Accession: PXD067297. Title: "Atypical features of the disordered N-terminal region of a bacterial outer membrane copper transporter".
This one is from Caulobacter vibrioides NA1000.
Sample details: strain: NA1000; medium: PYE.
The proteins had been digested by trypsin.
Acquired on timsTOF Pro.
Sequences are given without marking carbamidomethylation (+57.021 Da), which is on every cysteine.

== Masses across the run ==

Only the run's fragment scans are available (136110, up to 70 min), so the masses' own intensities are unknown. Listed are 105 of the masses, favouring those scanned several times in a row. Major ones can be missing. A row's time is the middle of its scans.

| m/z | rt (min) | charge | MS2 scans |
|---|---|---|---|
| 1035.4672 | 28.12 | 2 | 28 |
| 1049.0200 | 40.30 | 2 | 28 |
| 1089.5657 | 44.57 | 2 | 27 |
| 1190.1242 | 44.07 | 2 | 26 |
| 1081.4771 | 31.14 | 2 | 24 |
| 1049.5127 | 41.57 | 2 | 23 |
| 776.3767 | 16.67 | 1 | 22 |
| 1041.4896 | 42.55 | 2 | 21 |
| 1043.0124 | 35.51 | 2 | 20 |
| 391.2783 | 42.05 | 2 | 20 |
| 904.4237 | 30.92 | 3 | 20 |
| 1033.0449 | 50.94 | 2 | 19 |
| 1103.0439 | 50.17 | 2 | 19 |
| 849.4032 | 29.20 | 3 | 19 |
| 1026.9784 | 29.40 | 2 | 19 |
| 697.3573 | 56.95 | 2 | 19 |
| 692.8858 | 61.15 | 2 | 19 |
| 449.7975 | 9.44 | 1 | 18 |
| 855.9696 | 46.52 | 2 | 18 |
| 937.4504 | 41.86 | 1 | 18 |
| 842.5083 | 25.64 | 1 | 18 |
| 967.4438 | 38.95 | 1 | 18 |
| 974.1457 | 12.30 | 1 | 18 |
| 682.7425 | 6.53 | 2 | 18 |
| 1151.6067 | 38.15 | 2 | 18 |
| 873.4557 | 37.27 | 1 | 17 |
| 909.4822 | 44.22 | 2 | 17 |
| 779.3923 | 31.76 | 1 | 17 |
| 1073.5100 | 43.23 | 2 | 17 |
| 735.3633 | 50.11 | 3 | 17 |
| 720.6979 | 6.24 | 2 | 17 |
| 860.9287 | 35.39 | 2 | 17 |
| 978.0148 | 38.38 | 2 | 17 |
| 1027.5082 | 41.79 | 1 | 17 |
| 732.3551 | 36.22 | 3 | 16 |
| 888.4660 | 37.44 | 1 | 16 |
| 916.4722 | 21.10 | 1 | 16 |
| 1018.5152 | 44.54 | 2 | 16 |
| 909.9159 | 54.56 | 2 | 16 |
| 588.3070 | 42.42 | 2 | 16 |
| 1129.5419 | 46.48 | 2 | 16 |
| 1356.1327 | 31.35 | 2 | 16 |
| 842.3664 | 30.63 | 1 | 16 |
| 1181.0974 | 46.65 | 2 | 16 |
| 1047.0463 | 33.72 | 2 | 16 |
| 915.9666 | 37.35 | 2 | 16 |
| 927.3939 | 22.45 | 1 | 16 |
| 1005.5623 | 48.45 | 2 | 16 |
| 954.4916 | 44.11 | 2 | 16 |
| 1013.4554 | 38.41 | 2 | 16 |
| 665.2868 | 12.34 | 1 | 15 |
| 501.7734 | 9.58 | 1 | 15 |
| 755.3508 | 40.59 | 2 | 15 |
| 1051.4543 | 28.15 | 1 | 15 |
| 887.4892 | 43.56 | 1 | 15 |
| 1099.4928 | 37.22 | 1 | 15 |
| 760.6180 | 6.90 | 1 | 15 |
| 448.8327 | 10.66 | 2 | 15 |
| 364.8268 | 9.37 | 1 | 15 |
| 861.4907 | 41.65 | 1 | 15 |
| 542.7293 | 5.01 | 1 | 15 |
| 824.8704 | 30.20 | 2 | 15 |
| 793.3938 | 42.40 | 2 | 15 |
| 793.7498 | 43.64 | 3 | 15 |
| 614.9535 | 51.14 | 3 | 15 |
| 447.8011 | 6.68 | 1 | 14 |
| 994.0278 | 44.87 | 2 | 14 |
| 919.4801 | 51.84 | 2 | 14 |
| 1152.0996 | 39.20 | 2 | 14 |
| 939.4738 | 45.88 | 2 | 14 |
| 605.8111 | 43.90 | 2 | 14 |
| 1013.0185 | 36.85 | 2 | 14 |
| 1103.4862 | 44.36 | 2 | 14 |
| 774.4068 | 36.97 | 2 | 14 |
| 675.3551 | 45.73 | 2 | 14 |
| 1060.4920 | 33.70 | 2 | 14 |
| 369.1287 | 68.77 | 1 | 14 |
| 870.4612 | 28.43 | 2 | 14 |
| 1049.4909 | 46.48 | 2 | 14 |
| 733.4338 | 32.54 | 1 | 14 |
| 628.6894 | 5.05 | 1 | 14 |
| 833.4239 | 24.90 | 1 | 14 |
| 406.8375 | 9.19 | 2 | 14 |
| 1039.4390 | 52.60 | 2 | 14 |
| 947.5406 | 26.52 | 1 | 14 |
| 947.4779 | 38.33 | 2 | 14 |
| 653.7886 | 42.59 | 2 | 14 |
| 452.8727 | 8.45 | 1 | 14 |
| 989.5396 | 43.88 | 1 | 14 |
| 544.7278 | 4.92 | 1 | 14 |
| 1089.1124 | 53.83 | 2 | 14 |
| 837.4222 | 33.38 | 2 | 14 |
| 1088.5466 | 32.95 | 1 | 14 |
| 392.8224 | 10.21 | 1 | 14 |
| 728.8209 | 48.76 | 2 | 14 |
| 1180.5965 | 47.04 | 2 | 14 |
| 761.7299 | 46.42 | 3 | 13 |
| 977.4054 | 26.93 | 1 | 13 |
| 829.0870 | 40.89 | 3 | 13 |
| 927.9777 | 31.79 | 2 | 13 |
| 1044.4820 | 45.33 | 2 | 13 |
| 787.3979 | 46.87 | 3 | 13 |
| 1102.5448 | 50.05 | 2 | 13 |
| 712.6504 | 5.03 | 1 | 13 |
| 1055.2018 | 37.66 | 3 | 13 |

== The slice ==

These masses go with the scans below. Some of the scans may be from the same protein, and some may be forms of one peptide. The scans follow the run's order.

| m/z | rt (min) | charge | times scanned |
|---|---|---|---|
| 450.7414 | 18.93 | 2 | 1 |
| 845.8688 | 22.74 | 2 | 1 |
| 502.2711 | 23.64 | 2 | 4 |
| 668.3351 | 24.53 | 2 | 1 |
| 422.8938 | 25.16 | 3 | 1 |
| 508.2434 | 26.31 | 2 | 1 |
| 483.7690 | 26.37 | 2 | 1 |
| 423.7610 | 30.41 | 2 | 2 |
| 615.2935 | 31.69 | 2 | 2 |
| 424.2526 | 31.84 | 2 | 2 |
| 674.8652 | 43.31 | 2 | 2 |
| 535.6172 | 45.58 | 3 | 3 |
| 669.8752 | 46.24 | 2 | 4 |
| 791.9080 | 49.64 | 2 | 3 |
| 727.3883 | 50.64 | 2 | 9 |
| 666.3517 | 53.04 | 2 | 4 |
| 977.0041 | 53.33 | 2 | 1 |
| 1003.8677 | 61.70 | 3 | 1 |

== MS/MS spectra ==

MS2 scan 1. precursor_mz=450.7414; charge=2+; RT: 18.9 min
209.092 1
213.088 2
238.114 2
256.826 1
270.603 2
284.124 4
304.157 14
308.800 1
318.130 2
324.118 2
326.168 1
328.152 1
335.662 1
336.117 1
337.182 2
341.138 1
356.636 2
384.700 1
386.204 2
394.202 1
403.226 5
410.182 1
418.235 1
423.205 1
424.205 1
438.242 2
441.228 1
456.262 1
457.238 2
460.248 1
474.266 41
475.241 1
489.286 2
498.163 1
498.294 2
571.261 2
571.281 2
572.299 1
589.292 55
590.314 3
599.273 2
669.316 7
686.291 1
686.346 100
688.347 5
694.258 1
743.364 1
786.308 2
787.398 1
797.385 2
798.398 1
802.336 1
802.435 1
Ion assignments: y2 +ER 304.157, y3 +V 403.226, y4 +A 474.266, y5 +D 589.292, y6 +P 686.346, y7 +T 787.398, y7²⁺ 394.202, y3-NH3 386.204, y4-H2O 456.262, y4-NH3 457.238, y5-H2O 571.281, y6-NH3 669.316, int PD 213.088, int PDA 284.124
Candidate: LTPDAVER
Confidence: 0.99

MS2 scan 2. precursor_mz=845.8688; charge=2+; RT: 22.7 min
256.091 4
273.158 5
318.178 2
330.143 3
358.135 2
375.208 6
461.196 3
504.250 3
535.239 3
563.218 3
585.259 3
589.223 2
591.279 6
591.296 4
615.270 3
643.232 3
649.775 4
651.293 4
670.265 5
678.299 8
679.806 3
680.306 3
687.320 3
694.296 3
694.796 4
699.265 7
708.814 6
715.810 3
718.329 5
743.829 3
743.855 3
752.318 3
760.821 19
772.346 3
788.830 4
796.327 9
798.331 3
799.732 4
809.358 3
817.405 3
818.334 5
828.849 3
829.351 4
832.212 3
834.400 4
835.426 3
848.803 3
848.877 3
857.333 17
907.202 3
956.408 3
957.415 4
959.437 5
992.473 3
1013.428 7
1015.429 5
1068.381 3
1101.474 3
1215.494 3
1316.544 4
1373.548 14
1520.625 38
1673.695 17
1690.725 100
Ion assignments: y7 699.265, y9 +SA 857.333, y10 +V 956.408, y11 +G 1013.428, y13 +DS 1215.494, y14 +T 1316.544, y15 +G 1373.548, y16 +F 1520.625, y16²⁺ 760.821, y17²⁺ +A 796.327, b3 +VAF 318.178, b4 +G 375.208, b6 +TD 591.279, b7 +S 678.299, b9 +GV 834.400, b11 +SA 992.473, b14²⁺ +HGD 651.293, b16²⁺ +NA 743.829, b17²⁺ +G 772.346, y14-H2O²⁺ 649.775, y16-NH3²⁺ 752.318, precursor 1690.725, int GDNA 358.135
Candidate: VAFGTDSGVSAHGDNAGE
Confidence: 0.99

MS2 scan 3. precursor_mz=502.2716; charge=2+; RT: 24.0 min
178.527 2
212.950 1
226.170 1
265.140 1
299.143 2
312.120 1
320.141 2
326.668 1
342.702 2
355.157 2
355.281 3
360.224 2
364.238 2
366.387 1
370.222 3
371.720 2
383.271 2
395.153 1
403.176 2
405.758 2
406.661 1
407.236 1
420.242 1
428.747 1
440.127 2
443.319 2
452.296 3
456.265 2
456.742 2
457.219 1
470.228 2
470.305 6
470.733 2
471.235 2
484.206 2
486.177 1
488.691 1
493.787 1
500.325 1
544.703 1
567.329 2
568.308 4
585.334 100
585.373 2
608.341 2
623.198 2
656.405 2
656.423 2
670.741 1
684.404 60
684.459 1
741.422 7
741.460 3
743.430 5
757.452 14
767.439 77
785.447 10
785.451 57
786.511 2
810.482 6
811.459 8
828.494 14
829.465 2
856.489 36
Ion assignments: y3 +TAE 320.141, b3 +RLI 383.271, b4 +S 470.305, b5 +D 585.334, b6 +V 684.404, b6²⁺ 342.702, b7 +T 785.451, b8 +A 856.489, b8²⁺ 428.747, b4-H2O 452.296, b5-H2O 567.329, b5-NH3 568.308, b7-H2O 767.439, b8-NH3²⁺ 420.242, a3 355.281, a6 656.405, a7 757.452, a8 828.494
Candidate: RLISDVTAE
Confidence: 0.98

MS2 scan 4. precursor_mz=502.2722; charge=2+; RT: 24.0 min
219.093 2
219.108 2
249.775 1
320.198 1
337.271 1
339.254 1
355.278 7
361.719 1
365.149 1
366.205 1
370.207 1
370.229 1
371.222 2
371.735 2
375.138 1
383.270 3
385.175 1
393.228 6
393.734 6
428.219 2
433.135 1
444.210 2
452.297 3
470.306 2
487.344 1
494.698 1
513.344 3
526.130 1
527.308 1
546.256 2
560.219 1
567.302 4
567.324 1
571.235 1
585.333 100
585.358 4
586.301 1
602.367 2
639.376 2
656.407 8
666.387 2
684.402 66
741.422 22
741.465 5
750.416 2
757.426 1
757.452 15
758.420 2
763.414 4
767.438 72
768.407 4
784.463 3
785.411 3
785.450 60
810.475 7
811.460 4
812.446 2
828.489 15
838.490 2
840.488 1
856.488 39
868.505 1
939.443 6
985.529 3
Same precursor as scan 3 and at about the same time. Shared peaks include that scan's b3, b4, b5, b6, b7 and b8.
Ion assignments: b3 +RLI 383.270, b4 +S 470.306, b5 +D 585.333, b6 +V 684.402, b7 +T 785.450, b7²⁺ 393.228, b8 +A 856.488, b4-H2O 452.297, b5-H2O 567.324, b6-H2O 666.387, b7-H2O 767.438, a3 355.278, a6 656.407, a7 757.452, a8 828.489, b7²⁺ M+1 393.734
Candidate: RLISDVTAE
Confidence: 0.99

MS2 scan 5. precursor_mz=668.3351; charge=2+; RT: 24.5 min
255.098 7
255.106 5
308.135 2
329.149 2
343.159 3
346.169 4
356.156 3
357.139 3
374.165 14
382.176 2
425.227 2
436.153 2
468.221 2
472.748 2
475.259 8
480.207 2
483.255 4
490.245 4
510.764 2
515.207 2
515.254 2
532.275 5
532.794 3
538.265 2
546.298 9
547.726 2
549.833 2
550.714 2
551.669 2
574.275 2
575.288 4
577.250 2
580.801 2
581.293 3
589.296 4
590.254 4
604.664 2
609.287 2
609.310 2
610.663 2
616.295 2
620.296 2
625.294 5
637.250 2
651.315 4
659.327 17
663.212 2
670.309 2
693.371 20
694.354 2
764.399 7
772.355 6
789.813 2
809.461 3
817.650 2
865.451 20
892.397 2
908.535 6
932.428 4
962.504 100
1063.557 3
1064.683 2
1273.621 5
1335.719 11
Ion assignments: y4 475.259, y5 +A 546.298, y6 +F 693.371, y7 +A 764.399, y8 +T 865.451, y9 +P 962.504, y10 +T 1063.557, y10²⁺ 532.275, y11²⁺ +N 589.296, b4 374.165, y9-H2O²⁺ 472.748, b3-H2O 255.106, b4-H2O 356.156, b4-NH3 357.139, b7-H2O 625.294, b8-H2O 772.355, a4 346.169, precursor-H2O²⁺ 659.327
Candidate: GTNTPTAFASVNR
Confidence: 0.99

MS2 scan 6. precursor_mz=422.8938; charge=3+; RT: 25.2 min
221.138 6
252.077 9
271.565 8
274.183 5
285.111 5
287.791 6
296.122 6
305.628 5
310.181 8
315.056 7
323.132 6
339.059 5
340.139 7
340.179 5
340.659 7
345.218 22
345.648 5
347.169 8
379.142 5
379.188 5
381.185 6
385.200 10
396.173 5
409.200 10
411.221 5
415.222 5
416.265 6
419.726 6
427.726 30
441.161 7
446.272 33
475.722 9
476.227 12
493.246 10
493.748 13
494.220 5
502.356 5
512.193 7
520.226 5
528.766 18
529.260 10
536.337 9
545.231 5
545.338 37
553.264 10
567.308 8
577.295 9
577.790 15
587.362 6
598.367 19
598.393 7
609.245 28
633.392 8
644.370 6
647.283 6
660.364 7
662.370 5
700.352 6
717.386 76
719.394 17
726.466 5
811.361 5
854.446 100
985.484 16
Ion assignments: y4 446.272, y5 +V 545.338, y6 +D 660.364, y7 +G 717.386, y8 +H 854.446, y8²⁺ 427.726, y9 +M 985.484, y9²⁺ 493.246, y10²⁺ +A 528.766, y11²⁺ +P 577.295, y7-NH3 700.352, int PAMHG 494.220, int PAMHGD 609.245
Candidate: IPAMHGDVTGLR
Confidence: 0.50
Other possibilities: LPAMHGDVTGLR [0.50]
I/L variants: identical fragment masses.

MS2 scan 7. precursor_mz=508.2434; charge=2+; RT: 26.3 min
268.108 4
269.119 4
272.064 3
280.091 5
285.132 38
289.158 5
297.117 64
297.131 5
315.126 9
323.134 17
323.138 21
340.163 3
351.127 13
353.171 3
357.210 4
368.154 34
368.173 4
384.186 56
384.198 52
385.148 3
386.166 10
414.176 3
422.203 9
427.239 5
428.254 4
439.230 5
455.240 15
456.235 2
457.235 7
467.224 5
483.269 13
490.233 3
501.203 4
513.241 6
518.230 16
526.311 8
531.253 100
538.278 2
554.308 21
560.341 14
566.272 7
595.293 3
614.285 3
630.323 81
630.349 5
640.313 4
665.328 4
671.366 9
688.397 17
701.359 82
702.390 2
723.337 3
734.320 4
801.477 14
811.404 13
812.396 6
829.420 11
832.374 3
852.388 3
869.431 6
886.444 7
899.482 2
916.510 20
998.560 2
Ion assignments: y3 +HVE 384.186, y4 +F 531.253, y5 +V 630.323, y6 +A 701.359, y7 +Q 829.420, y8 +G 886.444, b3 +EGQ 315.126, b4 +A 386.166, y4-H2O 513.241, y7-H2O 811.404, y7-NH3 812.396, b3-H2O 297.117, b4-H2O 368.154, b5-H2O 467.224, b6-H2O 614.285, int FH 285.132, int AVFH 455.240, int VFHV 483.269
Candidate: EGQAVFHVE
Confidence: 0.99

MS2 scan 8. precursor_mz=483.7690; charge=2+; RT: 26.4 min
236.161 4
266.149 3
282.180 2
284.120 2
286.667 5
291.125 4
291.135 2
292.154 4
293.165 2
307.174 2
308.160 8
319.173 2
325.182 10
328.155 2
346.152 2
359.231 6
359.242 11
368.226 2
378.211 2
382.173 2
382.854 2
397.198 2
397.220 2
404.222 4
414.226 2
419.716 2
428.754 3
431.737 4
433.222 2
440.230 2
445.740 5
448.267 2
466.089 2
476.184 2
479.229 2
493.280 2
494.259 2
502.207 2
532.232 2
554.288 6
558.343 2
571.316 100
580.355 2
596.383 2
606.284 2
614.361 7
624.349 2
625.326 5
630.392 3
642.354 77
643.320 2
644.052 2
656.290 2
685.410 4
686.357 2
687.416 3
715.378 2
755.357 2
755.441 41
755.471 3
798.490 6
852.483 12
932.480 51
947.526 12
Ion assignments: y3 +ALR 359.242, y5 +PD 571.316, y6 +A 642.354, y7 +L 755.441, y8 +P 852.483, b3 +NPL 325.182, b5 +AP 493.280, y5-NH3 554.288, y6-H2O 624.349, y6-NH3 625.326, b3-H2O 307.174, b3-NH3 308.160, b4-H2O 378.211, int PLA 282.180, int PLAPD 494.259
Candidate: NPLAPDALR
Confidence: 0.99

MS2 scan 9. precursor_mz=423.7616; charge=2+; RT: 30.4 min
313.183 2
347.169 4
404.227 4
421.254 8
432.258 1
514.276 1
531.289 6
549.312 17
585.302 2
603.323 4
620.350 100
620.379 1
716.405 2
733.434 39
Ion assignments: y3 +FVR 421.254, y4 +Q 549.312, y5 +A 620.350, y6 +L 733.434, y3-NH3 404.227, y5-NH3 603.323, y6-NH3 716.405, int AQF 347.169
Candidate: ILAQFVR
Confidence: 0.99

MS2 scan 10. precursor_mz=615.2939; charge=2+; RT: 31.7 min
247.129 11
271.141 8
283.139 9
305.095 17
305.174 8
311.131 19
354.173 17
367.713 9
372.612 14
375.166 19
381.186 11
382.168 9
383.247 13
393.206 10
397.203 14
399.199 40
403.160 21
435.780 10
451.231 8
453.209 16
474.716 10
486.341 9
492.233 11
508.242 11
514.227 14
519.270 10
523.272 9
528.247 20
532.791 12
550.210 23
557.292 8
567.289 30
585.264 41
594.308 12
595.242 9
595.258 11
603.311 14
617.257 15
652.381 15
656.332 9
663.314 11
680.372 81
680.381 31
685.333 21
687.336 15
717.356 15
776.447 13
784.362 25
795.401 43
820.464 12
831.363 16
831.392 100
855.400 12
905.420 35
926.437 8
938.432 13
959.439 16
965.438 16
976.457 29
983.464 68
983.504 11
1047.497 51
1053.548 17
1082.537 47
Ion assignments: y2 +VE 247.129, y8 831.392, y9 +Q 959.439, b4 271.141, b5 +Q 399.199, b7 +PA 567.289, b8 +I 680.372, b9 +D 795.401, b10 +M 926.437, b11 +G 983.464, b12 +V 1082.537, b5-H2O 381.186, b5-NH3 382.168, a8 652.381, int PAIDM 528.247
Candidate: AGAAQPAIDMGVE
Confidence: 0.99

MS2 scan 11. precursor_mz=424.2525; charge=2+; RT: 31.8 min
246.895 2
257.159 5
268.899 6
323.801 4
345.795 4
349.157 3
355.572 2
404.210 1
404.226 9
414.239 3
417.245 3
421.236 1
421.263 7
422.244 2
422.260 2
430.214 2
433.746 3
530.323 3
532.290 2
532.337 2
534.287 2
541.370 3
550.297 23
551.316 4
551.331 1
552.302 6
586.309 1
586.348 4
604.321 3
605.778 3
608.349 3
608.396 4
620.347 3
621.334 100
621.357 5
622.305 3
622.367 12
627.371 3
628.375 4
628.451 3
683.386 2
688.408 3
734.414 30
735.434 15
Compared with scan 9, the neutral mass is about 0.98 Da heavier. Recurring here: that scan's y3. Shifted by that mass: scan 9's y4 to 550.297, y5 to 621.334, y6 to 734.414.
Ion assignments: y3 +FVR 421.263, y4 +Q[Deamidated] 550.297, y5 +A 621.334, y6 +L 734.414, y2-NH3 257.159, y3-NH3 404.226, y4-H2O 532.290, y5-NH3 604.321
Candidate: ILAQ[Deamidated]FVR
Confidence: 0.98

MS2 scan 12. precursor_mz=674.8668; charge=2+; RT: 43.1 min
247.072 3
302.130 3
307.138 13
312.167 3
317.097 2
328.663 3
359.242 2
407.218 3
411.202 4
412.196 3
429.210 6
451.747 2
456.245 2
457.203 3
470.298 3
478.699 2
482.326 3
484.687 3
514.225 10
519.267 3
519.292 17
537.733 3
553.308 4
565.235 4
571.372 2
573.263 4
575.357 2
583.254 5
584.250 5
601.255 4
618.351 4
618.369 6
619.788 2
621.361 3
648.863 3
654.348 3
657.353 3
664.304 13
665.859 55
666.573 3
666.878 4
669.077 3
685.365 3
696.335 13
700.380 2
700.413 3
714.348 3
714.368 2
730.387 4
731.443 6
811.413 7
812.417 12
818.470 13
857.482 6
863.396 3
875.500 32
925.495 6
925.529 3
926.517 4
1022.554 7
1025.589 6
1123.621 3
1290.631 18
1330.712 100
Ion assignments: y2 +CK 307.138, y4 +LV 519.292, y5 +V 618.369, y6 +L 731.443, y7 +S 818.470, y8 +G 875.500, y9 +F 1022.554, y10 +T 1123.621, y8-H2O 857.482, y10-H2O²⁺ 553.308, b4-NH3 457.203, b5-NH3 514.225, b6-NH3 601.255, b7-NH3 714.348, b8-H2O 812.417, b9-H2O 925.529, b9-NH3 926.517, precursor-H2O²⁺ 665.859
Candidate: QPTFGSLVLVCK
Confidence: 0.99

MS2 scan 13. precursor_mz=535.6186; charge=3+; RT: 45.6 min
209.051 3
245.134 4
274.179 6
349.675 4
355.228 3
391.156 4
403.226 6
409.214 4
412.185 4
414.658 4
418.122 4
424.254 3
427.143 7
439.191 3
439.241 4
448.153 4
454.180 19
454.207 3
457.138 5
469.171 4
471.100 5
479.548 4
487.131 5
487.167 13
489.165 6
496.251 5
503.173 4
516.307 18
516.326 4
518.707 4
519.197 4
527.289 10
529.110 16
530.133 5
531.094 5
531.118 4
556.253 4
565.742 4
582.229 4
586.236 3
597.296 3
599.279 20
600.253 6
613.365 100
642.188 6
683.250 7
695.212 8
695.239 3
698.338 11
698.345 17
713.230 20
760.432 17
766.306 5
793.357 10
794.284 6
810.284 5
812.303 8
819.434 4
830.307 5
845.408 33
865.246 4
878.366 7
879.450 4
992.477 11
Ion assignments: y3 +EVR 403.226, y4 +I 516.307, y5 +P 613.365, y6 +F 760.432, b5 599.279, b6 +V 698.345, b6²⁺ 349.675, b7 +F 845.408, b8 +F 992.477
Candidate: TERPDVFFPIEVR
Confidence: 0.99

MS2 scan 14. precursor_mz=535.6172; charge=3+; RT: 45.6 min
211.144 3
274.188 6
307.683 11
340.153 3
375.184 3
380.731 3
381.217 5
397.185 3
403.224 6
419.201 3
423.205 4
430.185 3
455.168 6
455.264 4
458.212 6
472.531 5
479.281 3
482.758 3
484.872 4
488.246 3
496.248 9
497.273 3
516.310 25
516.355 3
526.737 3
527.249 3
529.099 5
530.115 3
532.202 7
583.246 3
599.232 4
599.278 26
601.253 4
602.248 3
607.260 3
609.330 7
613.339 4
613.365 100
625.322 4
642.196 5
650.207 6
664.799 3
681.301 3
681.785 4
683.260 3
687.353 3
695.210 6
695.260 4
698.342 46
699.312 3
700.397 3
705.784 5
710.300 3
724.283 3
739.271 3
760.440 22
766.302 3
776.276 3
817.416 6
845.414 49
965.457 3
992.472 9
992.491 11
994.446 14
The same precursor as scan 13 and at about the same time. Shared peaks include scan 13's b5, b6, b7, b8, y3, y4, y5 and y6.
Ion assignments: y2 +VR 274.188, y3 +E 403.224, y4 +I 516.310, y5 +P 613.365, y6 +F 760.440, b5 599.278, b6 +V 698.342, b7 +F 845.414, b7²⁺ 423.205, b8 +F 992.491, a7 817.416, int PI 211.144
Candidate: TERPDVFFPIEVR
Confidence: 0.99

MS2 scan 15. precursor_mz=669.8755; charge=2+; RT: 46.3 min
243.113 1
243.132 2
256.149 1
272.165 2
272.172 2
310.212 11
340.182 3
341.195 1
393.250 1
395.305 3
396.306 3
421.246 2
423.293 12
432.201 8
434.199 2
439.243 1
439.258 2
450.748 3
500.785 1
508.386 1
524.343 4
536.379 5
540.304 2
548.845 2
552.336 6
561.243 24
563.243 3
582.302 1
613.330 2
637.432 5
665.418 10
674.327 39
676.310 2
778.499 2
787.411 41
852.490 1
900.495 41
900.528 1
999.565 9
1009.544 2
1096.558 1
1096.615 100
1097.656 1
Ion assignments: y2 +PR 272.172, y3 +C 432.201, y4 +E 561.243, y5 +I 674.327, y6 +L 787.411, y7 +L 900.495, y7²⁺ 450.748, y8 +V 999.565, y9 +P 1096.615, y10²⁺ +E 613.330, b2 +LE 243.132, b3 +P 340.182, b4 +V 439.258, b5 +L 552.336, b6 +L 665.418, b7 +I 778.499, y9-NH3²⁺ 540.304, b4-H2O 421.246, a5 524.343, int PVL 310.212, int PVLL 423.293, int PVLLI 536.379
Candidate: LEPVLLIECPR
Confidence: 0.99

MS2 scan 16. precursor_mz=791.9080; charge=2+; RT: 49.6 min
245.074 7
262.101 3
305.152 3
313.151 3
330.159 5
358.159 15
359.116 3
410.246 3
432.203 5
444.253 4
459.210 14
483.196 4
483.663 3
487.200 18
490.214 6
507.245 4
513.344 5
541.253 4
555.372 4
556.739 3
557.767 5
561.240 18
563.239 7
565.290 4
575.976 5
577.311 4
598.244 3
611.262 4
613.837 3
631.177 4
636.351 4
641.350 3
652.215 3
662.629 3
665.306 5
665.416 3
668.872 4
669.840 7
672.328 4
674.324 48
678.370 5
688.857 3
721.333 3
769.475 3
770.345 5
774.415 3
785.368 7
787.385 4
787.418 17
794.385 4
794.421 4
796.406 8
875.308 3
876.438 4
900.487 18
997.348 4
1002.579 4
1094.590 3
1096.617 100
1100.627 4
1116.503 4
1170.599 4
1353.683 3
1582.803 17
Against scan 15, this peptide measures about 244.07 Da heavier. Recurring here: scan 15's y3, y4, y5, y6, y7 and y9. Shifted by that mass: that scan's b2 to 487.200 (b4 here), b5 to 796.406 (b7 here).
Ion assignments: y3 +CPR 432.203, y4 +E 561.240, y5 +I 674.324, y6 +L 787.418, y7 +L 900.487, y9 +PV 1096.617, b2 +ED 245.074, b3 +L 358.159, b4 +E 487.200, b7 +PVL 796.406, b6-H2O 665.306, a3 330.159, precursor 1582.803, int PVLLIE 665.416
Candidate: EDLEPVLLIECPR
Confidence: 0.99

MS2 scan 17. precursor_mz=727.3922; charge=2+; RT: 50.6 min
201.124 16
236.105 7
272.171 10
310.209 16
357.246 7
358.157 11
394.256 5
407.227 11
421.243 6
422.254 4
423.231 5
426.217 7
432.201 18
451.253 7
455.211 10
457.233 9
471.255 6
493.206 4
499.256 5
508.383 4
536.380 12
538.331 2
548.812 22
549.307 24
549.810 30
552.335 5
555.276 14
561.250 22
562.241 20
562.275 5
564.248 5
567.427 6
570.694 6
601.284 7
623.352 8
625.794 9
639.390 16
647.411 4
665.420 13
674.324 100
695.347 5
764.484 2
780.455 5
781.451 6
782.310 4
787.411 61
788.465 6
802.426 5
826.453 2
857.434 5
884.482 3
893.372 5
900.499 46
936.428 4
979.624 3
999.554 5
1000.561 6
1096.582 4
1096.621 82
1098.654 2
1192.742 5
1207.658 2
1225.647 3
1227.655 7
Relative to scan 15, this peptide measures about 115.03 Da heavier. The peaks in common include that scan's y2, y3, y4, y5, y6, y7, y8 and y9. Moved by the same mass: scan 15's b2 to 358.157 (b3 here), b3 to 455.211 (b4 here), b6 to 780.455 (b7 here).
Ion assignments: y2 +PR 272.171, y3 +C 432.201, y4 +E 561.250, y5 +I 674.324, y6 +L 787.411, y7 +L 900.499, y8 +V 999.554, y9 +P 1096.621, y9²⁺ 548.812, y10 +E 1225.647, b3 +DLE 358.157, b4 +P 455.211, b7 +VLL 780.455, y10-H2O 1207.658, a2 201.124, int PVL 310.209, int PVLLI 536.380, int PVLLIE 665.420, y8 M+1 1000.561
Candidate: DLEPVLLIECPR
Confidence: 0.99

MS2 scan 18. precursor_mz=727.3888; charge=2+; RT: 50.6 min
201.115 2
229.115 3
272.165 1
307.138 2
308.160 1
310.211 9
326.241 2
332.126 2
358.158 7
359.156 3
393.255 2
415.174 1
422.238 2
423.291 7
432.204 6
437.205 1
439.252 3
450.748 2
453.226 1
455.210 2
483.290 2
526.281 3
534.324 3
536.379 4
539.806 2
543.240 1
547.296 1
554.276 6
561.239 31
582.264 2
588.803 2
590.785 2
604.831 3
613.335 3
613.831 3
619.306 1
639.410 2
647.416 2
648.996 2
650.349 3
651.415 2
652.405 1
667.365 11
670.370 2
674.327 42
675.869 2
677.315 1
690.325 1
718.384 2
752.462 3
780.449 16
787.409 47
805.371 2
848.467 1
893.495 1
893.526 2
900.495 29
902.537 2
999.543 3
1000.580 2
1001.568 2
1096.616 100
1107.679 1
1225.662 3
The same precursor as scan 17 and at about the same time. The peaks in common include scan 17's b7, y3, y4, y5, y6, y7, y9 and y10.
Ion assignments: y3 +CPR 432.204, y4 +E 561.239, y5 +I 674.327, y6 +L 787.409, y7 +L 900.495, y7²⁺ 450.748, y9 +PV 1096.616, y10 +E 1225.662, y10²⁺ 613.335, b2 +DL 229.115, b3 +E 358.158, b4 +P 455.210, b5 +V 554.276, b6 +L 667.365, b7 +L 780.449, b8 +I 893.526, y3-NH3 415.174, y4-H2O 543.240, y9-H2O²⁺ 539.806, y10-NH3²⁺ 604.831, b4-H2O 437.205, a5 526.281, precursor-H2O²⁺ 718.384, int PVL 310.211, int VLL 326.241, int PVLL 423.291, int LEPV 439.252, int PVLLI 536.379, y10²⁺ M+1 613.831
Candidate: DLEPVLLIECPR
Confidence: 0.99

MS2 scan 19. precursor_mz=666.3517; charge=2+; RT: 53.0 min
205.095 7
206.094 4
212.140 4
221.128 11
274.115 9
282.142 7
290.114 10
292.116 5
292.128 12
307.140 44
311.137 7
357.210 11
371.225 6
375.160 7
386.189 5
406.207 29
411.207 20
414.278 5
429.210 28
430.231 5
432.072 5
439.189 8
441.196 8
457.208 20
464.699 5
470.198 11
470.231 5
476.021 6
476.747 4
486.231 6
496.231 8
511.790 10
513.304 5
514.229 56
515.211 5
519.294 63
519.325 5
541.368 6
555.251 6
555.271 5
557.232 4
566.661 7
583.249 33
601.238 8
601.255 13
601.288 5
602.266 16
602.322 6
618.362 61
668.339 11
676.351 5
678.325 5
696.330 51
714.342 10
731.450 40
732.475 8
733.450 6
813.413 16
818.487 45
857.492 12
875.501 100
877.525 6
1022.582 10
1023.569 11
Relative to scan 12, this peptide measures about 17.03 Da lighter. The peaks in common include scan 12's y2, y4, y5, y6, y7 and y8.
Ion assignments: y2 +CK 307.140, y3 +V 406.207, y4 +L 519.294, y5 +V 618.362, y6 +L 731.450, y7 +S 818.487, y8 +G 875.501, y9 +F 1022.582, y9²⁺ 511.790, b4 457.208, b5 +G 514.229, b6 +S 601.255, b7 +L 714.342, b8 +V 813.413, y2-NH3 290.114, y8-H2O 857.492, y11-NH3²⁺ 602.322, b3-H2O 292.128, b6-H2O 583.249, b7-H2O 696.330, a3 282.142, a4 429.210, a5 486.231, int FG 205.095, int GSLV 357.210
Candidate: [Gln->pyro-Glu]-QPTFGSLVLVCK
Confidence: 0.99

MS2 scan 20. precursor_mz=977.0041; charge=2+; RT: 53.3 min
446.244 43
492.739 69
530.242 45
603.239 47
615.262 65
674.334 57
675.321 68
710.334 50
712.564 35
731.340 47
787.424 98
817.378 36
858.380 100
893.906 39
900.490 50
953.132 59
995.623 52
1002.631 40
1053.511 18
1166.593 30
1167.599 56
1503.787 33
Compared with scan 16, this peptide measures about 370.19 Da heavier. Recurring here: scan 16's y5, y6 and y7. Moved by the same mass: scan 16's b2 to 615.262 (b6 here), b7 to 1166.593 (b11 here).
Ion assignments: y5 674.334, y6 +L 787.424, y7 +L 900.490, b6 615.262, b10 1053.511, b11 +L 1166.593, b7-H2O 710.334, b14-H2O 1503.787
Candidate: GIAEEDLEPVLLIECPR
Confidence: 0.90

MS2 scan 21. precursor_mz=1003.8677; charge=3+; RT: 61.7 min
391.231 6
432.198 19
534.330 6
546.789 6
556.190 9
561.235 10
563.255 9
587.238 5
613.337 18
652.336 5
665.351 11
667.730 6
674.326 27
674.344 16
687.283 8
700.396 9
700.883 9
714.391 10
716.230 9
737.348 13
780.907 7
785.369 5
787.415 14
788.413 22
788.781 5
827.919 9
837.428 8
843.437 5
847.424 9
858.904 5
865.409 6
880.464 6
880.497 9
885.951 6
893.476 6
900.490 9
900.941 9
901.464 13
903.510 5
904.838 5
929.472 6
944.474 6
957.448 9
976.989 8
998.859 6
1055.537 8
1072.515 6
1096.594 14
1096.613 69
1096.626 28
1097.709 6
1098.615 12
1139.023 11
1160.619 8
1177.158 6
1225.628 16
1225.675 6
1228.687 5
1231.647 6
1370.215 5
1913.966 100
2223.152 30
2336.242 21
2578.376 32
Relative to scan 20, the neutral mass is about 1056.59 Da heavier. Recurring here: scan 20's y5, y6 and y7. Shifted by that mass: that scan's b11 to 2223.152 (b21 here).
Ion assignments: y3 +CPR 432.198, y4 +E 561.235, y5 +I 674.326, y6 +L 787.415, y7 +L 900.490, y9 +PV 1096.613, y10 +E 1225.675, y10²⁺ 613.337, y17²⁺ 976.989, b14²⁺ 714.391, b18 1913.966, b20²⁺ +PV 1055.537, b21 +L 2223.152, b22 +L 2336.242, b24 +IE 2578.376, y14-H2O²⁺ 847.424, b11-H2O 1096.594
Candidate: VVYGGLFHIAGIAEEDLEPVLLIECPR
Confidence: 0.90

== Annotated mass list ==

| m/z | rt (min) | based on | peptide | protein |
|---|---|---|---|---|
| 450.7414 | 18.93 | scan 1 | LTPDAVER | Histidine triad (HIT) hydrolase (A0A0H3C7E5) |
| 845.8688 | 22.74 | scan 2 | VAFGTDSGVSAHGDNAGE | Imidazolonepropionase-related amidohydrolase (A0A0H3C5L3) |
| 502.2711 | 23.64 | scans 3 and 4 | RLISDVTAE | secB |
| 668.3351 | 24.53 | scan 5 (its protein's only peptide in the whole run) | GTNTPTAFASVNR | rutA (rests on one peptide) |
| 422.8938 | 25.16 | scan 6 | IPAMHGDVTGLR (I or L uncertain) | FAD-linked oxidoreductase (A0A0H3C651) |
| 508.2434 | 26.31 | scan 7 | EGQAVFHVE | secB |
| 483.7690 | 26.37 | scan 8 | NPLAPDALR | secB |
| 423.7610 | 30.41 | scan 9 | ILAQFVR | secB |
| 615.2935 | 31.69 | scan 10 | AGAAQPAIDMGVE | secB |
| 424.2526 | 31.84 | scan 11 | ILAQ[Deamidated]FVR | secB |
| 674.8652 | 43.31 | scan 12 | QPTFGSLVLVCK | Histidine triad (HIT) hydrolase (A0A0H3C7E5) |
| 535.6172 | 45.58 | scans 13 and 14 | TERPDVFFPIEVR | FAD-linked oxidoreductase (A0A0H3C651) |
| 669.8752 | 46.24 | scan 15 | LEPVLLIECPR | secB |
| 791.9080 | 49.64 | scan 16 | EDLEPVLLIECPR | secB |
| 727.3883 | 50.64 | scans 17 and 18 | DLEPVLLIECPR | secB |
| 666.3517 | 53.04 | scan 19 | [Gln->pyro-Glu]-QPTFGSLVLVCK | Histidine triad (HIT) hydrolase (A0A0H3C7E5) |
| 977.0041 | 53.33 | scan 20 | GIAEEDLEPVLLIECPR | secB |
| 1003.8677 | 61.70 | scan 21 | VVYGGLFHIAGIAEEDLEPVLLIECPR | secB |

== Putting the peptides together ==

- Scans 1, 12 and 19: 2 peptides of Histidine triad (HIT) hydrolase (CCNA_01215, A0A0H3C7E5). These scans cover residues 30-41 and 126-133 of its 145 residues.
- Scans 3, 4, 7, 8, 9, 10, 11, 15, 16, 17, 18, 20 and 21: 10 peptides of Protein-export protein SecB (secB, B8GW20). These scans cover residues 23-29, 35-56, 80-115 and 123-131 of its 163 residues.
- Scans 6, 13 and 14: 2 peptides of FAD-linked oxidoreductase (CCNA_01277, A0A0H3C651). These scans cover residues 168-179 and 360-372 of its 468 residues.